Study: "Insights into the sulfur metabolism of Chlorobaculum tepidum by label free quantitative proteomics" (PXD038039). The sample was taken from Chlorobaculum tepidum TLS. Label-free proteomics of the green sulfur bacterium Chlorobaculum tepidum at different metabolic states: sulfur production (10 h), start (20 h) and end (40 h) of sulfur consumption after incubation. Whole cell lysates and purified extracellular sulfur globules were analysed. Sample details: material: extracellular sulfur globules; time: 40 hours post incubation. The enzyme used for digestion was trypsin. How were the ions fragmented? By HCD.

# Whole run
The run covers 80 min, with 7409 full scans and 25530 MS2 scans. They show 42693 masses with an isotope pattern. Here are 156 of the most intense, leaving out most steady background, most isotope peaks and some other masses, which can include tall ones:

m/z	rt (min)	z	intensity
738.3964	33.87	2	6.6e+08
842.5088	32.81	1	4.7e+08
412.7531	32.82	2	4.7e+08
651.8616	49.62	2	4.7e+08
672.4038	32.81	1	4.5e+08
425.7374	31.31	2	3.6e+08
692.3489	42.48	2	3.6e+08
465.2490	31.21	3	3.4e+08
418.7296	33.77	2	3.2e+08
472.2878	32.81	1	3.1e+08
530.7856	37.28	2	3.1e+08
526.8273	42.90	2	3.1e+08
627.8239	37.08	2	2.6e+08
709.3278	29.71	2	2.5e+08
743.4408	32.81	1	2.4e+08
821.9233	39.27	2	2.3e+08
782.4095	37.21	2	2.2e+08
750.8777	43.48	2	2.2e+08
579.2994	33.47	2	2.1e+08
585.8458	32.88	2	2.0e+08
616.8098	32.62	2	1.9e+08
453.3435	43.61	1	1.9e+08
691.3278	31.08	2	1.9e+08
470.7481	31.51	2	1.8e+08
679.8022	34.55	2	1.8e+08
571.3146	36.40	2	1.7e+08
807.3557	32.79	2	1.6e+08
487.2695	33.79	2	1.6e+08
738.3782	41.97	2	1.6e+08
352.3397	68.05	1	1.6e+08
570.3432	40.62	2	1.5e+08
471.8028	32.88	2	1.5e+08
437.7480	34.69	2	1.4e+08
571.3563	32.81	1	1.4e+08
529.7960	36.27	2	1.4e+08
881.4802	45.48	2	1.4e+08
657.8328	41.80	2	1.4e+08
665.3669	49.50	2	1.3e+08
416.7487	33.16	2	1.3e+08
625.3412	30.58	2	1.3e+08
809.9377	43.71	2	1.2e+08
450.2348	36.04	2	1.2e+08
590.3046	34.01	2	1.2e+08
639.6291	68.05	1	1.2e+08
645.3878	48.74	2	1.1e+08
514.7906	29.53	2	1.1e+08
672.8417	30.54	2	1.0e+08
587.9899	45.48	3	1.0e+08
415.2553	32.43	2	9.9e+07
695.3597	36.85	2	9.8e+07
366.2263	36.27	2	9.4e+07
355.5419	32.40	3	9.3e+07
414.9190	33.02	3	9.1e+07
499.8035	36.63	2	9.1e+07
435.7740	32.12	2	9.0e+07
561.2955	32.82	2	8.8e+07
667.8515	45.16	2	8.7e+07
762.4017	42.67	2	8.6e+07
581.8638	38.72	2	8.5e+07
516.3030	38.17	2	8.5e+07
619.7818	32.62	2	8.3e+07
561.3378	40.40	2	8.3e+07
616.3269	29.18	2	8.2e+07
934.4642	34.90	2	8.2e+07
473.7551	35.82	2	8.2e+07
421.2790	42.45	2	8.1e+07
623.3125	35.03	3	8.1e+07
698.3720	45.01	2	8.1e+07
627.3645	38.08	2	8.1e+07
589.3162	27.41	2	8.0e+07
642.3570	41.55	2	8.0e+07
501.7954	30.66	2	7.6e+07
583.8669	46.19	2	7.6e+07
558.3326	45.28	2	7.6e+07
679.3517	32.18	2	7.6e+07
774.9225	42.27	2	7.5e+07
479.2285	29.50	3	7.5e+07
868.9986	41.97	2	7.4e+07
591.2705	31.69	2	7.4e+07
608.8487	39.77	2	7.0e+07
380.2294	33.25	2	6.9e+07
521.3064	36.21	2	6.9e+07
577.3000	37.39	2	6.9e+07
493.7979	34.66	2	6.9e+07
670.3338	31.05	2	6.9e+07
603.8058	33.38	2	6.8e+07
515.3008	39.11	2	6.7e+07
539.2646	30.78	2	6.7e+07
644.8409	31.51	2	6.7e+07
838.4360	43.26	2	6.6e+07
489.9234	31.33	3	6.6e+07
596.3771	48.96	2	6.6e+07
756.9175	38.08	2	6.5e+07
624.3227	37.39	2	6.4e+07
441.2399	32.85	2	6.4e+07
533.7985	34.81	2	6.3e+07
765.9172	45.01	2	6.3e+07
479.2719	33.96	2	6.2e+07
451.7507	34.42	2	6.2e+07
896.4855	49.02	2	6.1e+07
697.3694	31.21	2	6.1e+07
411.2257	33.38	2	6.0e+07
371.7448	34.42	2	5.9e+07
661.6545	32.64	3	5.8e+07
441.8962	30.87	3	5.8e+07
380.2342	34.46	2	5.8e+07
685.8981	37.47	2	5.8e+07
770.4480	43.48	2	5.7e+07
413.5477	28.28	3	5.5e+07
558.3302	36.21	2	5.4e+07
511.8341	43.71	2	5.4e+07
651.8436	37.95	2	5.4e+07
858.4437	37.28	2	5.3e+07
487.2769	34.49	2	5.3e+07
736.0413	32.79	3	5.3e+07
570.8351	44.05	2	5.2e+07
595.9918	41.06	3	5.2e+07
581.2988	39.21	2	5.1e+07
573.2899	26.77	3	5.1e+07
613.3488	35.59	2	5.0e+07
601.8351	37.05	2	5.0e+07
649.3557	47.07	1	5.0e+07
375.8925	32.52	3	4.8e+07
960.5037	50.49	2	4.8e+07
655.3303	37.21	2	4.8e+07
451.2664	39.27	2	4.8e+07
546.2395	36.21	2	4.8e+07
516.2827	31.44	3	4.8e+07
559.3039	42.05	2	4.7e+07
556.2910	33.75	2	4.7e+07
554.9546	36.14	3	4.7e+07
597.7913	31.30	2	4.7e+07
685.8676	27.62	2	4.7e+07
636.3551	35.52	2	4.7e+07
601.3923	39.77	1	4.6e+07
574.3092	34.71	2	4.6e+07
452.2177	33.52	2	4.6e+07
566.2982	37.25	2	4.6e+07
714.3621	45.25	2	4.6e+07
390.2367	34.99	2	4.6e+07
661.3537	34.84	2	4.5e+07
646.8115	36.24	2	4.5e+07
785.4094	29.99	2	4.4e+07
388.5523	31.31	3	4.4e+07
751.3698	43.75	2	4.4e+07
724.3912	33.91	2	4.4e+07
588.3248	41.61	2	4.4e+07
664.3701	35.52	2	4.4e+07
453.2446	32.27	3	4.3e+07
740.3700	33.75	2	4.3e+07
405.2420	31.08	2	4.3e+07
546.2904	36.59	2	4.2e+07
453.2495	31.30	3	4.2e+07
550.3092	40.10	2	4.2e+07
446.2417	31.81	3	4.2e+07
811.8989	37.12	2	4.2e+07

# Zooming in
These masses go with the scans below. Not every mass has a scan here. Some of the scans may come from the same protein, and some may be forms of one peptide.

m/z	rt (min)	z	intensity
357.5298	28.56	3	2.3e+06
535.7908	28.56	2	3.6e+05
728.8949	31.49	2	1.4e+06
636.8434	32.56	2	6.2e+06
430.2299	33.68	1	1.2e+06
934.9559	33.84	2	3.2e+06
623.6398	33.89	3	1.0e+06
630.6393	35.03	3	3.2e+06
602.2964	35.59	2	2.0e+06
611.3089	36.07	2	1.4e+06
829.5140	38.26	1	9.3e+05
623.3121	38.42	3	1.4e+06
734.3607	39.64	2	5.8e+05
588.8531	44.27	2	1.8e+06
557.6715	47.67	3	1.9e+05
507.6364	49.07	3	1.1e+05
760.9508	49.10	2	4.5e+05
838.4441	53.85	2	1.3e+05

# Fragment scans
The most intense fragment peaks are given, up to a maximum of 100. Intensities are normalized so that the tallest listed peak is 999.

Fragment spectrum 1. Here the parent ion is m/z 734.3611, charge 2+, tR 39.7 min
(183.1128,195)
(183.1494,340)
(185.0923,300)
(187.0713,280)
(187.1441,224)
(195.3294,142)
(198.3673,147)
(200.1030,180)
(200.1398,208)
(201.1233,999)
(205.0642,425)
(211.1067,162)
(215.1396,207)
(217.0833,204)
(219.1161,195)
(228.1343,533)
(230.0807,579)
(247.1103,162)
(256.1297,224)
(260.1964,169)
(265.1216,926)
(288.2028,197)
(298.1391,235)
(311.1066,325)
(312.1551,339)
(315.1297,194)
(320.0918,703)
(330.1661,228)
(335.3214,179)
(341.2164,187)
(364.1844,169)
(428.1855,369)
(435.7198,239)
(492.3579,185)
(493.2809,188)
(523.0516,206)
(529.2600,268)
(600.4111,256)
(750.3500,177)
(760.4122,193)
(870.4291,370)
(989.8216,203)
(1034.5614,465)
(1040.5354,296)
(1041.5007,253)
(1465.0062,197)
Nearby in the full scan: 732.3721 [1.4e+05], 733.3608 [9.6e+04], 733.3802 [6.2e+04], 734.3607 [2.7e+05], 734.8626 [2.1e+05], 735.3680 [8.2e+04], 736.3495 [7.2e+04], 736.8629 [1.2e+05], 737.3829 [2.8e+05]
Top candidate: LTDAQVGNAVAYM[Oxidation]V
Certainty: high, 90%
From: Cytochrome c-555 (CT0075, Q8KG93)
Peak assignments:
y2: 265.1216
y3: 428.1855
b2: 215.1396
b3: 330.1661
b5: 529.2600
b9: 870.4291
b11: 1040.5354
y2-64: 201.1233
y2-18: 247.1103
y3-64: 364.1844
b3-18: 312.1551
a2: 187.1441
internal DAQ: 315.1297

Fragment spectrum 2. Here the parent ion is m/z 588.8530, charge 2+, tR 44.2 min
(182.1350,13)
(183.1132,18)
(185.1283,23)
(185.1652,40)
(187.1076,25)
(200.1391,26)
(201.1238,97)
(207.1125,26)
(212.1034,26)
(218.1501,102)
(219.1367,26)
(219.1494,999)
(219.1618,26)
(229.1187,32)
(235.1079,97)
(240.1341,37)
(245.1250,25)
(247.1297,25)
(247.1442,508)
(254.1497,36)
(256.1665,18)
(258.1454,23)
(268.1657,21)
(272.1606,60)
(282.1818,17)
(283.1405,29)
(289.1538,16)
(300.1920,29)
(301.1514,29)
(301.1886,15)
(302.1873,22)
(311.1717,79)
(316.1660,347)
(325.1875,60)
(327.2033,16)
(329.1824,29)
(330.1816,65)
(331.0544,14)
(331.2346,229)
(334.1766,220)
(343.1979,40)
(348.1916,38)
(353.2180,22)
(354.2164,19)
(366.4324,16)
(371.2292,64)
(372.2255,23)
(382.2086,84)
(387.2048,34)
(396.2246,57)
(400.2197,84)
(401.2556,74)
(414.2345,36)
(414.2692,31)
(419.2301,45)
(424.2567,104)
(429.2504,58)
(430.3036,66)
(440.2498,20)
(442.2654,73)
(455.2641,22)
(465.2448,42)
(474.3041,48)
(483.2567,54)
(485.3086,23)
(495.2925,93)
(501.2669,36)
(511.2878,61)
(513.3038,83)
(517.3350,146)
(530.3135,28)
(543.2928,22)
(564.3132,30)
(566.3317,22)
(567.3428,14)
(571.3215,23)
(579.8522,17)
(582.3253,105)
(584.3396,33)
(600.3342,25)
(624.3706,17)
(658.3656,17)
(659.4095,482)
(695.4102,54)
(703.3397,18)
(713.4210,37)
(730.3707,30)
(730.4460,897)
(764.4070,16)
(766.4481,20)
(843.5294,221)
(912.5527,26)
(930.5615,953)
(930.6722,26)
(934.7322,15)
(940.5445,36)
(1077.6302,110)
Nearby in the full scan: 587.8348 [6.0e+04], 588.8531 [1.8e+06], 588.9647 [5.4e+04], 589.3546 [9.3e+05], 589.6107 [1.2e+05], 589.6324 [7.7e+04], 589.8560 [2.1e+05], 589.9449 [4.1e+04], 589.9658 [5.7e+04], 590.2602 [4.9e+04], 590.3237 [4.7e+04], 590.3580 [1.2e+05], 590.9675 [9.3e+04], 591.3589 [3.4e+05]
Top candidate: VFSIAAASVLAK
Certainty: very high, 99%
From: Ribonuclease HII (rnhB, Q8KAA5)
Peak assignments:
y2: 218.1501
y3: 331.2346
y4: 430.3036
y5: 517.3350
y7: 659.4095
y8: 730.4460
y9: 843.5294
y10: 930.5615
y11: 1077.6302
b2: 247.1442
b3: 334.1766
y2-18: 200.1391
y2-17: 201.1238
y8-17: 713.4210
y10-18: 912.5527
y11-18^2: 530.3135
b3-18: 316.1660
b4-18: 429.2504
b6-18: 571.3215
a2: 219.1494
prec-18^2: 579.8522
internal IA: 185.1283
internal SV: 187.1076
internal FS-28: 207.1125
internal FS: 235.1079
internal ASV-18: 240.1341
internal SIA-18: 254.1497
internal IAA: 256.1665
internal ASV: 258.1454
internal SIA: 272.1606
internal SVL-18: 282.1818
internal SVL: 300.1920
internal AAAS: 301.1514
internal IAAA: 327.2033
internal AASV: 329.1824
internal FSI-18: 330.1816
internal SIAA: 343.1979
internal FSI: 348.1916
internal ASVL: 371.2292
internal FSIA: 419.2301

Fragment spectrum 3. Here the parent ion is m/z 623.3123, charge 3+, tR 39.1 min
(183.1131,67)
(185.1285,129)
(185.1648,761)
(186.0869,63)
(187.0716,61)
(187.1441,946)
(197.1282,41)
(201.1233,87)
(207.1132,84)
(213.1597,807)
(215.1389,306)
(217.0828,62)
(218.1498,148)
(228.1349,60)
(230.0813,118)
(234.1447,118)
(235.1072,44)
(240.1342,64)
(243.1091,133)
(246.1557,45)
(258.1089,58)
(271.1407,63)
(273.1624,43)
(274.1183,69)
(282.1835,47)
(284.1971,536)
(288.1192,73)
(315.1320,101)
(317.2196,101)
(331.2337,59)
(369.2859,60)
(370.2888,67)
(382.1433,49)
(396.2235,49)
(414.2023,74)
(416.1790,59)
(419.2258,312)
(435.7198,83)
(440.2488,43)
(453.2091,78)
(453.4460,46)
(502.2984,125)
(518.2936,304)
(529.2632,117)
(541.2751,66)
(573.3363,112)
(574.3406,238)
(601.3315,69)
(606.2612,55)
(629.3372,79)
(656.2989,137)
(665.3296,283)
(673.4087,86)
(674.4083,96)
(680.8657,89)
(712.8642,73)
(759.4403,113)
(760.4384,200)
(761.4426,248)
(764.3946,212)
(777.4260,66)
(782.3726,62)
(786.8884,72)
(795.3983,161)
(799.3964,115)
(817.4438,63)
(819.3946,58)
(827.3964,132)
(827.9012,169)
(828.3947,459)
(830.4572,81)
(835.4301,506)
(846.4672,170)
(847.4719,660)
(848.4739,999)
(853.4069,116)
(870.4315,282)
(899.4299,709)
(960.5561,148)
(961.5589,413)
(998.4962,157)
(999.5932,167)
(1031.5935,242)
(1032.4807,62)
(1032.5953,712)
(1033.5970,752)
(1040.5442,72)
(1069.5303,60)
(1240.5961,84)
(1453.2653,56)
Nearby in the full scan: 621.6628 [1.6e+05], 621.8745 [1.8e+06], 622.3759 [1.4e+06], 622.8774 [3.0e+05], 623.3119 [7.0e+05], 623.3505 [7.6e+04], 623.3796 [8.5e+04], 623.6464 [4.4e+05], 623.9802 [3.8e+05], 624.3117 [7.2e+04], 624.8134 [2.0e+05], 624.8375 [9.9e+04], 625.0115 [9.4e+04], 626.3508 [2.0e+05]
Relative to scan 1, this peptide measures about 400.21 Da heavier. Shared peaks include that scan's b2, b5, b9 and b11. Shifted by that mass: that scan's y2 to 665.3296 (y6 here), y3 to 828.3947 (y7 here).
Top candidate: LTDAQVGNAVAYM[Oxidation]VGQSK
Certainty: very high, 99%
From: Cytochrome c-555 (CT0075, Q8KG93)
Peak assignments:
y2: 234.1447
y4: 419.2258
y5: 518.2936
y6: 665.3296
y7: 828.3947
y8: 899.4299
y9: 998.4962
y10: 1069.5303
y12: 1240.5961
y16^2: 827.3964
b2: 215.1389
b5: 529.2632
b8: 799.3964
b9: 870.4315
b11: 1040.5442
y6-64: 601.3315
y7-64: 764.3946
y8-64: 835.4301
y16-64^2: 795.3983
b2-18: 197.1282
b8-17: 782.3726
b9-17: 853.4069
a2: 187.1441
internal GNA: 243.1091
internal VGN: 271.1407
internal TDA: 288.1192
internal DAQ: 315.1320
internal AYM[Oxidation]: 382.1433
internal TDAQ: 416.1790
y16^2 iso1: 827.9012
Probably mixed in: VLAISSVAGQGLK (2+, m/z 621.87): b2 213.1597, b3 284.1971, y3 317.2196, y5 502.2984, y6 573.3363, y8 759.4403, y9 846.4672

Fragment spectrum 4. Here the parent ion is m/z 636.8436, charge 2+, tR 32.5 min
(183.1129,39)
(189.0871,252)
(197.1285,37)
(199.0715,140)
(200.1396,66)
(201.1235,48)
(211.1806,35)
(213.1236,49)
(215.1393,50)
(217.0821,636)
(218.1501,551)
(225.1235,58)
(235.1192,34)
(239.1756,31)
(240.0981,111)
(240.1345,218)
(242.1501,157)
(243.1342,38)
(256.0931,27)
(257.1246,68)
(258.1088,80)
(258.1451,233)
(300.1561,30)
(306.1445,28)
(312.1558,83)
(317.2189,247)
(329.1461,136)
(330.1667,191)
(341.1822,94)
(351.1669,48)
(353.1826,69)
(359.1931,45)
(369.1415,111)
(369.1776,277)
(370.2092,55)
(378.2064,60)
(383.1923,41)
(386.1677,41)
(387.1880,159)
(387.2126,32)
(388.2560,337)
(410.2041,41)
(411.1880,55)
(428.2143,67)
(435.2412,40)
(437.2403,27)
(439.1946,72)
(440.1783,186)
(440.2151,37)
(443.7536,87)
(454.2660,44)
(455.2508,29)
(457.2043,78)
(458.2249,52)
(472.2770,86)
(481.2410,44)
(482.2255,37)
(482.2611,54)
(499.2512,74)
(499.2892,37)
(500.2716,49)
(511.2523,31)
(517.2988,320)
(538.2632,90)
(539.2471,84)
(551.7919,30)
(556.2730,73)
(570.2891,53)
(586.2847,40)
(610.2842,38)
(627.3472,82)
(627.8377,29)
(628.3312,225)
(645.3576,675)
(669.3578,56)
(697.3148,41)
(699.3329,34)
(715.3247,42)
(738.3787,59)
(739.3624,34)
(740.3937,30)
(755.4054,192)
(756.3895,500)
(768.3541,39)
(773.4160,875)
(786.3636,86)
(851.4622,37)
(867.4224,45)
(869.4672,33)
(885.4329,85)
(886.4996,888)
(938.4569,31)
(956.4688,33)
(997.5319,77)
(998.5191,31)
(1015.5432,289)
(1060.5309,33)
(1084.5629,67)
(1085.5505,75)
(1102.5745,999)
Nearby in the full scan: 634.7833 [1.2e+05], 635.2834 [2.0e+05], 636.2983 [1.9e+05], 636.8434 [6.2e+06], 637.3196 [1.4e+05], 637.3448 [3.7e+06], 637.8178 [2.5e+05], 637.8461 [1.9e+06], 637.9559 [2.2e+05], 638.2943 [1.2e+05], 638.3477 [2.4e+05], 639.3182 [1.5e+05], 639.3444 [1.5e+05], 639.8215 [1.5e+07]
Top candidate: GISELQQEAVAK
Certainty: very high, 99%
From: Cytochrome d ubiquinol oxidase, subunit I (cydA, Q8KBG9)
Peak assignments:
y2: 218.1501
y3: 317.2189
y4: 388.2560
y5: 517.2988
y6: 645.3576
y7: 773.4160
y7^2: 387.2126
y8: 886.4996
y8^2: 443.7536
y9: 1015.5432
y10: 1102.5745
y10^2: 551.7919
b3: 258.1451
b4: 387.1880
b5: 500.2716
b6: 628.3312
b7: 756.3895
b8: 885.4329
b9: 956.4688
y2-18: 200.1396
y2-17: 201.1235
y5-18: 499.2892
y6-18: 627.3472
y7-18: 755.4054
y7-18^2: 378.2064
y8-17: 869.4672
y8-17^2: 435.2412
y9-18: 997.5319
y9-17: 998.5191
y10-18: 1084.5629
y10-17: 1085.5505
b3-18: 240.1345
b4-18: 369.1776
b5-18: 482.2611
b7-18: 738.3787
b7-17: 739.3624
b8-18: 867.4224
b9-18: 938.4569
a4: 359.1931
a5: 472.2770
prec-18^2: 627.8377
internal SE-28: 189.0871
internal SE-18: 199.0715
internal EL-28: 215.1393
internal SE: 217.0821
internal EL-18: 225.1235
internal QE-18: 240.0981
internal LQ: 242.1501
internal EL: 243.1342
internal QQ: 257.1246
internal QE: 258.1088
internal EAV: 300.1561
internal ISE-18: 312.1558
internal QEA: 329.1461
internal ISE: 330.1667
internal LQQ: 370.2092
internal QQE: 386.1677
internal QEAV: 428.2143
internal QQEA: 457.2043
internal SELQ: 458.2249
internal ELQQ: 499.2512

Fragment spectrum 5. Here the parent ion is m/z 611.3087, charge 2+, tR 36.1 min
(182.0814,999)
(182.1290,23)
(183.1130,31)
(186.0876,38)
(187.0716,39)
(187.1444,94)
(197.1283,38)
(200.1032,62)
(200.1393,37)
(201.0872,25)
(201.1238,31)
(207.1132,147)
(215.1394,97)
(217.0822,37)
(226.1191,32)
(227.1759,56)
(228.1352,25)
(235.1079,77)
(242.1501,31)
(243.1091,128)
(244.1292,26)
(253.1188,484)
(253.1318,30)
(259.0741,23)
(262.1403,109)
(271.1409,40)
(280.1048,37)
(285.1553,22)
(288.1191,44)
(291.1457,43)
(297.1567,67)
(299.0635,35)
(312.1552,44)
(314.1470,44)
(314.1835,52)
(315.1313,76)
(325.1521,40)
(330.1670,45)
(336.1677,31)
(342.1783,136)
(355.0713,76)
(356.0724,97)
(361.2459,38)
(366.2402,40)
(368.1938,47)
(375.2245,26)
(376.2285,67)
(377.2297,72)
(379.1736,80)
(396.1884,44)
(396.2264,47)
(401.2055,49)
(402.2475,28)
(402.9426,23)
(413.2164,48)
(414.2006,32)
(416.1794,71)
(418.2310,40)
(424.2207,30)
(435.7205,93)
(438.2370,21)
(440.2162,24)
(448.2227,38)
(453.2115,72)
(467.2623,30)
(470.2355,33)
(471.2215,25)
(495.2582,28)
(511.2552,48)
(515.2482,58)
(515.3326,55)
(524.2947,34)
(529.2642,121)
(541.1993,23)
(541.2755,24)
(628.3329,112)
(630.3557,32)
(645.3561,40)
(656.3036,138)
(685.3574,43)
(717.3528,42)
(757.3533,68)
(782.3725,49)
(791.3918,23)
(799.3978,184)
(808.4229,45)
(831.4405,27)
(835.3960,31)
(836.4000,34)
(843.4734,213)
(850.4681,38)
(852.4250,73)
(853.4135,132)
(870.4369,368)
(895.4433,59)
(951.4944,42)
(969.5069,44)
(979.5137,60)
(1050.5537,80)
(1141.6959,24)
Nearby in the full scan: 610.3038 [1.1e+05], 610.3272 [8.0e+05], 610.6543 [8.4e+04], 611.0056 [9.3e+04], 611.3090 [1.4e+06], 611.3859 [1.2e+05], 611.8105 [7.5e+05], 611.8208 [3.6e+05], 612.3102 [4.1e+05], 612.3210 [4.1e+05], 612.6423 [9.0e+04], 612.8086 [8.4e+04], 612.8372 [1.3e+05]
Compared with scan 1, this peptide measures about 246.10 Da lighter. The peaks in common include that scan's b2, b3, b5 and b9. Moved by the same mass: that scan's y3 to 182.0814 (y1 here).
Top candidate: LTDAQVGNAVAY
Certainty: very high, 99%
From: Cytochrome c-555 (CT0075, Q8KG93)
Peak assignments:
y1: 182.0814
y2: 253.1188
b2: 215.1394
b3: 330.1670
b4: 401.2055
b5: 529.2642
b6: 628.3329
b7: 685.3574
b8: 799.3978
b9: 870.4369
b10: 969.5069
y2-18: 235.1079
b2-18: 197.1283
b3-18: 312.1552
b5-18: 511.2552
b8-17: 782.3725
b9-18: 852.4250
b9-17: 853.4135
b10-18: 951.4944
a2: 187.1444
internal NA: 186.0876
internal DA: 187.0716
internal AQ: 200.1032
internal QV-28: 200.1393
internal TD: 217.0822
internal QV: 228.1352
internal AVA: 242.1501
internal GNA: 243.1091
internal VGN: 271.1409
internal QVG: 285.1553
internal TDA: 288.1191
internal DAQ: 315.1313
internal VGNA: 342.1783
internal DAQV: 414.2006
internal TDAQ: 416.1794

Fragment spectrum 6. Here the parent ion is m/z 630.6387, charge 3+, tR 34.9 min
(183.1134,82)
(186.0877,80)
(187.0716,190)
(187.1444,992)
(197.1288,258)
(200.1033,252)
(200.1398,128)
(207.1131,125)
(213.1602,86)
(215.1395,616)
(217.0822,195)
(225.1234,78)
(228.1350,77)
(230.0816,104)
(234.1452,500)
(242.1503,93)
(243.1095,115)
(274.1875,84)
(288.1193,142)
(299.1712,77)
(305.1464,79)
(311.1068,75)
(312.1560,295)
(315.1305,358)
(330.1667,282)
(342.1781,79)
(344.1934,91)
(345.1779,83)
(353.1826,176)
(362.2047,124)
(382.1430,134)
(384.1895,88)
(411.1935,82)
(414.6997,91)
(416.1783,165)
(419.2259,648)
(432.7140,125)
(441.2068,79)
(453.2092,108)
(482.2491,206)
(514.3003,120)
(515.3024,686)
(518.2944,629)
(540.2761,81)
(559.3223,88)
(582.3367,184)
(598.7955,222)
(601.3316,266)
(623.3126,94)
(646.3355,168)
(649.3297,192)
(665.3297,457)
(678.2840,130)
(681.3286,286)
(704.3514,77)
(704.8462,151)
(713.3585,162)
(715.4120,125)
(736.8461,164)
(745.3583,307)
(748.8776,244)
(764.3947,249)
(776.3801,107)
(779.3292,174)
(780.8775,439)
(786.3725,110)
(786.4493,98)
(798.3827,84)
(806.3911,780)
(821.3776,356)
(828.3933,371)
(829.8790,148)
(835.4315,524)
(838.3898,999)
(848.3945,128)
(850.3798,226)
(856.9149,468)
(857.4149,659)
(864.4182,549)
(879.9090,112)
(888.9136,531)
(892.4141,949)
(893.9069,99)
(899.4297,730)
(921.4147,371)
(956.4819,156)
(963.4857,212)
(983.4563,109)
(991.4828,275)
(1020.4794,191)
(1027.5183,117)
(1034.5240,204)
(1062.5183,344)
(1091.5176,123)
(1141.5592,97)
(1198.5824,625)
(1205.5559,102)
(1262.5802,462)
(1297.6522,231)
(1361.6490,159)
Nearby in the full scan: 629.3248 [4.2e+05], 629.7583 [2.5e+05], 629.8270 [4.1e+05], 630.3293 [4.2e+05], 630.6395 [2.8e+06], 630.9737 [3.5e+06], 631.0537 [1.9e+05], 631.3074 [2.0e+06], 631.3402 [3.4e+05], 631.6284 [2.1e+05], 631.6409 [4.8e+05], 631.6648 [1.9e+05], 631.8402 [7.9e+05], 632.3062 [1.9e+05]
Top candidate: no peptide assigned

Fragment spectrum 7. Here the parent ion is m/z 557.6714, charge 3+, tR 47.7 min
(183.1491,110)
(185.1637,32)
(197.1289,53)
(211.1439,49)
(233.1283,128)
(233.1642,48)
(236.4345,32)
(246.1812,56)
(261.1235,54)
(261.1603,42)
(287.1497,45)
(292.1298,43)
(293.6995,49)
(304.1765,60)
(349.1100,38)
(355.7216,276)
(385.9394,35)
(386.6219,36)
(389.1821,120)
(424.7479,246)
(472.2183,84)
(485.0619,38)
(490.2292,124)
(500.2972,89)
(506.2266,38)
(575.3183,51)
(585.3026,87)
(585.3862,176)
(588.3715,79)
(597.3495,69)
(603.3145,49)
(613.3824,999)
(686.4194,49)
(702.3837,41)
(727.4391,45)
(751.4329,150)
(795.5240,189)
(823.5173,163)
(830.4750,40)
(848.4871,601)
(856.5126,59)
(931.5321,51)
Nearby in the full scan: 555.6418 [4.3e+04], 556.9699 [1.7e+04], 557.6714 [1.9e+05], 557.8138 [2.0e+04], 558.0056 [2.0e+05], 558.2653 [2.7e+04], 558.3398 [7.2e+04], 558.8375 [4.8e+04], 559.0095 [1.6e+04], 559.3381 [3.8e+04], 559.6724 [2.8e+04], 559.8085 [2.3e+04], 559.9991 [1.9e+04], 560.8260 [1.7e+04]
Top candidate: FRPVLPIPYQTIVK
Certainty: very high, 99%
From: Ribonuclease HII (rnhB, Q8KAA5)
Peak assignments:
y2: 246.1812
y5: 588.3715
y6: 751.4329
y7: 848.4871
y7^2: 424.7479
b2: 304.1765
b4: 500.2972
b5: 613.3824
b6^2: 355.7216
b7: 823.5173
y7-18: 830.4750
b2-17: 287.1497
b10-18^2: 597.3495
a5: 585.3862
a7: 795.5240
internal LP-28: 183.1491
internal PV: 197.1289
internal LP: 211.1439
internal PY-28: 233.1283
internal PY: 261.1235
internal YQ: 292.1298
internal PYQ: 389.1821
internal PYQT: 490.2292
internal PYQTI: 603.3145
internal PYQTIV: 702.3837

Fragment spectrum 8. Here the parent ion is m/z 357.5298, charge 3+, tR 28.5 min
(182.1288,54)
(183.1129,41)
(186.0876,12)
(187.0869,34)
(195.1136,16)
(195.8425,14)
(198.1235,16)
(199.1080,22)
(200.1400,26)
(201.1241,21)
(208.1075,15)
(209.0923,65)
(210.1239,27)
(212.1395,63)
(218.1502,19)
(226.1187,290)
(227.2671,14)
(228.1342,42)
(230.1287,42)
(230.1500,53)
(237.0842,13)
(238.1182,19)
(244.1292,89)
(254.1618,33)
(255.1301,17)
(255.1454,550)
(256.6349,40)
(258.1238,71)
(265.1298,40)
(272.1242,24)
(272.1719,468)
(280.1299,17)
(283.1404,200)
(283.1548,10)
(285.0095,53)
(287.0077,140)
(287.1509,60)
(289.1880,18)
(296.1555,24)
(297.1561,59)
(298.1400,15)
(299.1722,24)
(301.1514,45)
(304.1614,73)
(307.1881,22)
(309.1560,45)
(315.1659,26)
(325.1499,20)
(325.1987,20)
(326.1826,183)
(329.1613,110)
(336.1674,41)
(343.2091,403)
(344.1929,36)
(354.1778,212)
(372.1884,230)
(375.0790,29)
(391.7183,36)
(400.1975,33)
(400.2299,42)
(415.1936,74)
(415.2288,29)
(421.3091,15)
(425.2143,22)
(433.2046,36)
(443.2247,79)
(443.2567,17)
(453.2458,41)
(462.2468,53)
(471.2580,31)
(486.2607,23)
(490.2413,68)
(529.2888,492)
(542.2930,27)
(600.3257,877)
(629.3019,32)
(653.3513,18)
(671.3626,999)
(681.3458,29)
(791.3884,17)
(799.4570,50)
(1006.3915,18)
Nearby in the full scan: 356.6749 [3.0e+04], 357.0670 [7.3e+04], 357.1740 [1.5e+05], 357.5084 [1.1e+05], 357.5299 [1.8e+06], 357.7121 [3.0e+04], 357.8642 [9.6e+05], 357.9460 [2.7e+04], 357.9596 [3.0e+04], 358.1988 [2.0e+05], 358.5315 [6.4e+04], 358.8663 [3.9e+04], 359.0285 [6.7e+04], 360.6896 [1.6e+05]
Top candidate: VGDKAAWAPR
Certainty: very high, 99%
From: Cytochrome c-555 (CT0075, Q8KG93)
Peak assignments:
y2: 272.1719
y3: 343.2091
y4: 529.2888
y5: 600.3257
y6: 671.3626
y7: 799.4570
y7^2: 400.2299
y9^2: 486.2607
b3: 272.1242
b5: 471.2580
b6: 542.2930
y2-18: 254.1618
y2-17: 255.1454
y3-18: 325.1987
y3-17: 326.1826
y4-17^2: 256.6349
y7-17^2: 391.7183
b5-18: 453.2458
a3: 244.1292
internal KA: 200.1400
internal AW-28: 230.1287
internal AW: 258.1238
internal GDK: 301.1514
internal DKA: 315.1659
internal AAW: 329.1613
internal GDKA: 372.1884
internal AAWA: 400.1975

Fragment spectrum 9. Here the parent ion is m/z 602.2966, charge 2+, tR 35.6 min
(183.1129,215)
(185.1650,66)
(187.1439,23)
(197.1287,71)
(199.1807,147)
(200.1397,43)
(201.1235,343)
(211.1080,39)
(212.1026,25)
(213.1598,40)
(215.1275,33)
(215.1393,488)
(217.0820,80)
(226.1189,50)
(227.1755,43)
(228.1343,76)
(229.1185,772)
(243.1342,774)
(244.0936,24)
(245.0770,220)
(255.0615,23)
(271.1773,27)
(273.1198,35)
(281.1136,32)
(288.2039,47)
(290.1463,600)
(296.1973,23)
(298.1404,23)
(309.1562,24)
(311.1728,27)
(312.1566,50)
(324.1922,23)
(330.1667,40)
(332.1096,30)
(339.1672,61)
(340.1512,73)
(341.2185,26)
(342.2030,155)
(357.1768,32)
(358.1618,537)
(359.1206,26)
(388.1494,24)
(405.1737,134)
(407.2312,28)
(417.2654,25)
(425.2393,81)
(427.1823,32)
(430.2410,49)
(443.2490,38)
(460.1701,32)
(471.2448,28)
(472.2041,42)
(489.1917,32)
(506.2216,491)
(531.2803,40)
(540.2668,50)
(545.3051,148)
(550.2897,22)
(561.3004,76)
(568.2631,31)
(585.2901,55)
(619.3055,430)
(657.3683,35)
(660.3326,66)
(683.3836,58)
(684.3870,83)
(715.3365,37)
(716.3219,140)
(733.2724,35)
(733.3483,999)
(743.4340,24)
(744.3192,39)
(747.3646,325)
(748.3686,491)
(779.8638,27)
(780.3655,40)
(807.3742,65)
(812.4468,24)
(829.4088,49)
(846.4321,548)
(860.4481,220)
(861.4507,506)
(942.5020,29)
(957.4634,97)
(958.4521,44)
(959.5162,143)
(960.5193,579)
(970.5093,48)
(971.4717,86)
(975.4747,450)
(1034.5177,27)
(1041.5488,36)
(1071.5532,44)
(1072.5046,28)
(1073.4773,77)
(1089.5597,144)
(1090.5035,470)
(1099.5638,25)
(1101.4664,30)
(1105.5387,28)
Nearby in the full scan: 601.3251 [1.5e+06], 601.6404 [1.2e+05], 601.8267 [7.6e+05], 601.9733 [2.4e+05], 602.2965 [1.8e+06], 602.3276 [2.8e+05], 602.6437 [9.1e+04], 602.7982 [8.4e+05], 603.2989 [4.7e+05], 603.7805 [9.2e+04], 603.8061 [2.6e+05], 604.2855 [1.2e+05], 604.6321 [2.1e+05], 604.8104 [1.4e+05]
Top candidate: LDELNLTDDR
Certainty: very high, 99%
From: Regulatory protein RecX (recX, Q8KBK8)
Peak assignments:
y2: 290.1463
y3: 405.1737
y4: 506.2216
y5: 619.3055
y6: 733.3483
y7: 846.4321
y8: 975.4747
y9: 1090.5035
b2: 229.1185
b3: 358.1618
b4: 471.2448
b5: 585.2901
y2-17: 273.1198
y3-17: 388.1494
y4-17: 489.1917
y6-18: 715.3365
y6-17: 716.3219
y7-17: 829.4088
y8-18: 957.4634
y8-17: 958.4521
y9-17: 1073.4773
b2-18: 211.1080
b3-18: 340.1512
b5-17: 568.2631
a2: 201.1235
a3: 330.1667
a4: 443.2490
internal LT-28: 187.1439
internal LT-18: 197.1287
internal LN-28: 200.1397
internal LT: 215.1393
internal TD: 217.0820
internal LN: 228.1343
internal DE: 245.0770
internal TDD: 332.1096
internal ELN-18: 339.1672
internal LNL: 341.2185
internal ELN: 357.1768
internal DELN: 472.2041
Probably mixed in: IEVLSDEQIR (2+, m/z 601.32): b2 243.1342, y2 288.2039, b3 342.2030, y4 545.3051, y5 660.3326, y6 747.3646, y7 860.4481, y8 959.5162

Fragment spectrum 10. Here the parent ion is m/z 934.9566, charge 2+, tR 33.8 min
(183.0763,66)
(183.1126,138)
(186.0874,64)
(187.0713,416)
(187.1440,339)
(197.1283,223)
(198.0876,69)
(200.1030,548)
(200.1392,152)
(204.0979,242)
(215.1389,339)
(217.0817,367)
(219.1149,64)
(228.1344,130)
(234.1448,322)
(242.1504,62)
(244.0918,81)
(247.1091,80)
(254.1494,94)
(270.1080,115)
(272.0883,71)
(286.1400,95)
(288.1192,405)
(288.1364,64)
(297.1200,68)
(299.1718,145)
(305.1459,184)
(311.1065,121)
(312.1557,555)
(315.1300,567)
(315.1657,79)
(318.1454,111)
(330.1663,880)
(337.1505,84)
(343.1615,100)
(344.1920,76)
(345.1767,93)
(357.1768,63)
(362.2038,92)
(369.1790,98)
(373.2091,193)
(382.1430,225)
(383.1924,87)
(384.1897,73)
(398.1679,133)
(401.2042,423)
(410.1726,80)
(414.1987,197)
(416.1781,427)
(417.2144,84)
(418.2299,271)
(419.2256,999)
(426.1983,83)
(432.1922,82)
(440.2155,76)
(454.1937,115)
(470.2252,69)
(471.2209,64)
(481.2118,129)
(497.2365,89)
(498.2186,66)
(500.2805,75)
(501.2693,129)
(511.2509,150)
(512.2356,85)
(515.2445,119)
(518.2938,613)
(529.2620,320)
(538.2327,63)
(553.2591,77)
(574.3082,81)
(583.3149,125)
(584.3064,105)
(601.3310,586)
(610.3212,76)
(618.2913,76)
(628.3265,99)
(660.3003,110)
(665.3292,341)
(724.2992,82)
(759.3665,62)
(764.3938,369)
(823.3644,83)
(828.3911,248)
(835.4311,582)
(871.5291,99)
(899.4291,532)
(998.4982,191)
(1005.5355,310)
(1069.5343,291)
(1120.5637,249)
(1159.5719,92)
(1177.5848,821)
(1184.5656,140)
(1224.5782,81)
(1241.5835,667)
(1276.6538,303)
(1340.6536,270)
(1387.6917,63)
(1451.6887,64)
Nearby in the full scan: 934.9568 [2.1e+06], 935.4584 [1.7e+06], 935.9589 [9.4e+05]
Against scan 3, this peptide measures about 0.98 Da heavier. Shared peaks include that scan's y2, y4, y5, y6, y7, y8, y9 and y10. Moved by the same mass: that scan's y12 to 1241.5835.
Top candidate: LTDAQVGN[Deamidated]AVAYM[Oxidation]VGQSK
Certainty: very high, 99%
From: Cytochrome c-555 (CT0075, Q8KG93)
Peak assignments:
y2: 234.1448
y3: 362.2038
y4: 419.2256
y5: 518.2938
y6: 665.3292
y7: 828.3911
y8: 899.4291
y9: 998.4982
y10: 1069.5343
y11: 1184.5656
y12: 1241.5835
y13: 1340.6536
b2: 215.1389
b3: 330.1663
b4: 401.2042
b5: 529.2620
b6: 628.3265
y3-18: 344.1920
y3-17: 345.1767
y5-18: 500.2805
y5-17: 501.2693
y6-64: 601.3310
y7-64: 764.3938
y8-64: 835.4311
y10-64: 1005.5355
y11-64: 1120.5637
y12-64: 1177.5848
y13-64: 1276.6538
y14-17: 1451.6887
b2-18: 197.1283
b3-18: 312.1557
b4-18: 383.1924
b5-18: 511.2509
b5-17: 512.2356
b6-18: 610.3212
a2: 187.1440
a4: 373.2091
internal GQ: 186.0874
internal DA: 187.0713
internal AQ: 200.1030
internal QV-28: 200.1392
internal TD: 217.0817
internal M[Oxidation]V-28: 219.1149
internal QV: 228.1344
internal AVA: 242.1504
internal GN[Deamidated]A: 244.0918
internal M[Oxidation]V: 247.1091
internal TDA-18: 270.1080
internal N[Deamidated]AV: 286.1400
internal TDA: 288.1192
internal AQV: 299.1718
internal YM[Oxidation]: 311.1065
internal DAQ: 315.1300
internal VGN[Deamidated]A: 343.1615
internal N[Deamidated]AVA: 357.1768
internal AYM[Oxidation]: 382.1430
internal YM[Oxidation]V: 410.1726
internal DAQV: 414.1987
internal TDAQ: 416.1781
internal M[Oxidation]VGQ: 432.1922
internal VAYM[Oxidation]: 481.2118

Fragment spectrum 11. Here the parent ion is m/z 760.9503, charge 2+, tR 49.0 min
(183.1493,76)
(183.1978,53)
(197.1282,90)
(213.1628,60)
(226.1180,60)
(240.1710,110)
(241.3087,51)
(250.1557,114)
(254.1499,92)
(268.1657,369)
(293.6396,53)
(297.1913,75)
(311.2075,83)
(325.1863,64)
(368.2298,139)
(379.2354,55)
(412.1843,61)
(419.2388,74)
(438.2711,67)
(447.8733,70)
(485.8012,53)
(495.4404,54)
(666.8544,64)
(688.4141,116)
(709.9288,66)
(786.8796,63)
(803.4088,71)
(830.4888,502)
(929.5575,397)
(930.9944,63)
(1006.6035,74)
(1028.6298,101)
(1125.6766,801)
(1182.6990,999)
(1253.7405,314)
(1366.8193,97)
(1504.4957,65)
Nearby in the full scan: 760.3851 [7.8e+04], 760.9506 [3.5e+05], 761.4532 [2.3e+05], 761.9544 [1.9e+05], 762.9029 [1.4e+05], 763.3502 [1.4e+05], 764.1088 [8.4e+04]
Top candidate: GPLAGPVVAAAVVFPR
Certainty: very high, 99%
From: Ribonuclease HII (rnhB, Q8KAA5)
Peak assignments:
y3: 419.2388
y6: 688.4141
y8: 830.4888
y9: 929.5575
y10: 1028.6298
y11: 1125.6766
y12: 1182.6990
y13: 1253.7405
y14: 1366.8193
b3: 268.1657
b3-18: 250.1557
a3: 240.1710
internal PV: 197.1282
internal AGP: 226.1180
internal GPV: 254.1499
internal AGPV: 325.1863
internal PVVAA: 438.2711

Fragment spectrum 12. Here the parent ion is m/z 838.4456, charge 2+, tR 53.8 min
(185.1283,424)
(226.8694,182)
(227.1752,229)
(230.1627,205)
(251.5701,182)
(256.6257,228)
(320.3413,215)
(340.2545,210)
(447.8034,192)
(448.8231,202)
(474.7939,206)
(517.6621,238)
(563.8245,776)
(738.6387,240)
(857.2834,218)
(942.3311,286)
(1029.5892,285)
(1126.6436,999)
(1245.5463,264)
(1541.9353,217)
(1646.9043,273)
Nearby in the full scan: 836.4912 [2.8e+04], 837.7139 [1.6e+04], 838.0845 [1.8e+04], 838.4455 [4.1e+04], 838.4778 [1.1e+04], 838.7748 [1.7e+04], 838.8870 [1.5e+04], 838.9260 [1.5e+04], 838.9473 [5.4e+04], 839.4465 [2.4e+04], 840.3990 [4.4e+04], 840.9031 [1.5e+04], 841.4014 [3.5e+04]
Top candidate: LASYDPPWTIPFLR
Certainty: low, 60%
From: Lipoprotein, putative (CT1119, Q8KDD5), if the peptide is right
Peak assignments:
y8: 1029.5892
y9: 1126.6436
y9^2: 563.8245
b2: 185.1283

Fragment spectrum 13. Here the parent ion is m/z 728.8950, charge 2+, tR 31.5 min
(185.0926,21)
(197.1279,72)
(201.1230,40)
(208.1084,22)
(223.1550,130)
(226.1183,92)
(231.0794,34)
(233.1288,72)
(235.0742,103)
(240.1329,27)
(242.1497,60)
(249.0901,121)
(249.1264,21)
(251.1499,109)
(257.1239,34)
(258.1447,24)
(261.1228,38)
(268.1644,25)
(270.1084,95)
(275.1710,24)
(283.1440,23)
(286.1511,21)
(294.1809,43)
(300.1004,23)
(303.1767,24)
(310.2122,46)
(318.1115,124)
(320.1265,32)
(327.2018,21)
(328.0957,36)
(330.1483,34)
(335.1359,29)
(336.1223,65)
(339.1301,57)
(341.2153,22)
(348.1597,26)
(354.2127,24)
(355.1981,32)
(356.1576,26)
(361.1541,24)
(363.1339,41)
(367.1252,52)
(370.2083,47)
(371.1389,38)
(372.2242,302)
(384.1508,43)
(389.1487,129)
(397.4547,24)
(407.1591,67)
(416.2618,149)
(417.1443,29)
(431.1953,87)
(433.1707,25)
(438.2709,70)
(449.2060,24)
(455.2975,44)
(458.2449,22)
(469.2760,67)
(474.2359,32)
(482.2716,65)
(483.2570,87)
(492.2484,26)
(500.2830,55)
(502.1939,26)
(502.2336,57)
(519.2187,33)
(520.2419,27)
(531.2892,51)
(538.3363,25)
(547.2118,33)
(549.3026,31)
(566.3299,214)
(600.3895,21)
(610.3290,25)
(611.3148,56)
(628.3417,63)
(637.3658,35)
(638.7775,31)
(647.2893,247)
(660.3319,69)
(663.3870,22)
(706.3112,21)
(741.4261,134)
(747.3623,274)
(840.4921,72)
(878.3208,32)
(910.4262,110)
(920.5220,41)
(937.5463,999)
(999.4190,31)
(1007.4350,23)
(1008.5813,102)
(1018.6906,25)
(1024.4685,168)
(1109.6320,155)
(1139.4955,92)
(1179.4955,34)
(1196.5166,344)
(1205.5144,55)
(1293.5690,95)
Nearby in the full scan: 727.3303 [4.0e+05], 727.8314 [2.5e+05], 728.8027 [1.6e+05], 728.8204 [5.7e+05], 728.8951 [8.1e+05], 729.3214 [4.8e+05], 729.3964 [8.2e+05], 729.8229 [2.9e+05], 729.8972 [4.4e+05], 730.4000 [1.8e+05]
Top candidate: ISM[Oxidation]TAPVLQQPQK
Certainty: very high, 99%
From: Lipoprotein, putative (CT1119, Q8KDD5)
Peak assignments:
y2: 275.1710
y3: 372.2242
y4: 500.2830
y5: 628.3417
y6: 741.4261
y7: 840.4921
y8: 937.5463
y8^2: 469.2760
y9: 1008.5813
y10: 1109.6320
b2: 201.1230
b3: 348.1597
b4: 449.2060
b5: 520.2419
y2-17: 258.1447
y3-18: 354.2127
y3-17: 355.1981
y4-18: 482.2716
y4-17: 483.2570
y5-17: 611.3148
y8-17: 920.5220
b3-18: 330.1483
b4-18: 431.1953
b5-18: 502.2336
a5: 492.2484
internal APV: 268.1644
internal PVL: 310.2122
internal SM[Oxidation]T-18: 318.1115
internal M[Oxidation]TA: 320.1265
internal SM[Oxidation]T: 336.1223
internal VLQ: 341.2153
internal LQQ: 370.2083
internal SM[Oxidation]TA: 407.1591
internal PVLQ: 438.2709
internal PVLQQ: 566.3299
internal PVLQQP: 663.3870
Probably mixed in: YPGDNYSEDLQR (2+, m/z 728.82): b2 261.1228, y2 303.1767, y3 416.2618, b4 433.1707, y4 531.2892, b5 547.2118, y5 660.3319, y6 747.3623, y7 910.4262, y8 1024.4685, y9 1139.4955, y10 1196.5166, y11 1293.5690

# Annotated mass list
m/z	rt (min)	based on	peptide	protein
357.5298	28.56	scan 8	VGDKAAWAPR	CT0075
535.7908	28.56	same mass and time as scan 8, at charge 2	VGDKAAWAPR	CT0075
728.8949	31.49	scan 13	ISM[Oxidation]TAPVLQQPQK	Lipoprotein, putative (Q8KDD5)
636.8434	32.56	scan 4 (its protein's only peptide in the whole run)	GISELQQEAVAK	cydA (rests on one peptide)
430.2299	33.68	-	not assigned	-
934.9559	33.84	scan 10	LTDAQVGN[Deamidated]AVAYM[Oxidation]VGQSK	CT0075
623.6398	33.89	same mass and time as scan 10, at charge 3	LTDAQVGN[Deamidated]AVAYM[Oxidation]VGQSK	CT0075
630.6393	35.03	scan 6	not assigned	-
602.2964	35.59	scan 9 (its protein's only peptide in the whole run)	LDELNLTDDR	recX (rests on one peptide)
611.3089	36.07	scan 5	LTDAQVGNAVAY	CT0075
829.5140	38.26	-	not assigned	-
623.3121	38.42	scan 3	LTDAQVGNAVAYM[Oxidation]VGQSK	CT0075
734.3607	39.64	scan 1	LTDAQVGNAVAYM[Oxidation]V	CT0075
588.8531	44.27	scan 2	VFSIAAASVLAK	rnhB
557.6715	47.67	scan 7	FRPVLPIPYQTIVK	rnhB
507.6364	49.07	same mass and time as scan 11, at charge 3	GPLAGPVVAAAVVFPR	rnhB
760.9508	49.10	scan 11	GPLAGPVVAAAVVFPR	rnhB
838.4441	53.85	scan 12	LASYDPPWTIPFLR (uncertain)	Lipoprotein, putative (Q8KDD5), if the peptide is right

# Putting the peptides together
- Scans 1, 3, 5, 8 and 10: 4 peptides of Cytochrome c-555 (CT0075, Q8KG93). These scans cover residues 50-59 and 91-108 of its 108 residues.
- Scans 2, 7 and 11: 3 peptides of Ribonuclease HII (rnhB, Q8KAA5). These scans cover residues 26-41, 121-134 and 139-150 of its 205 residues.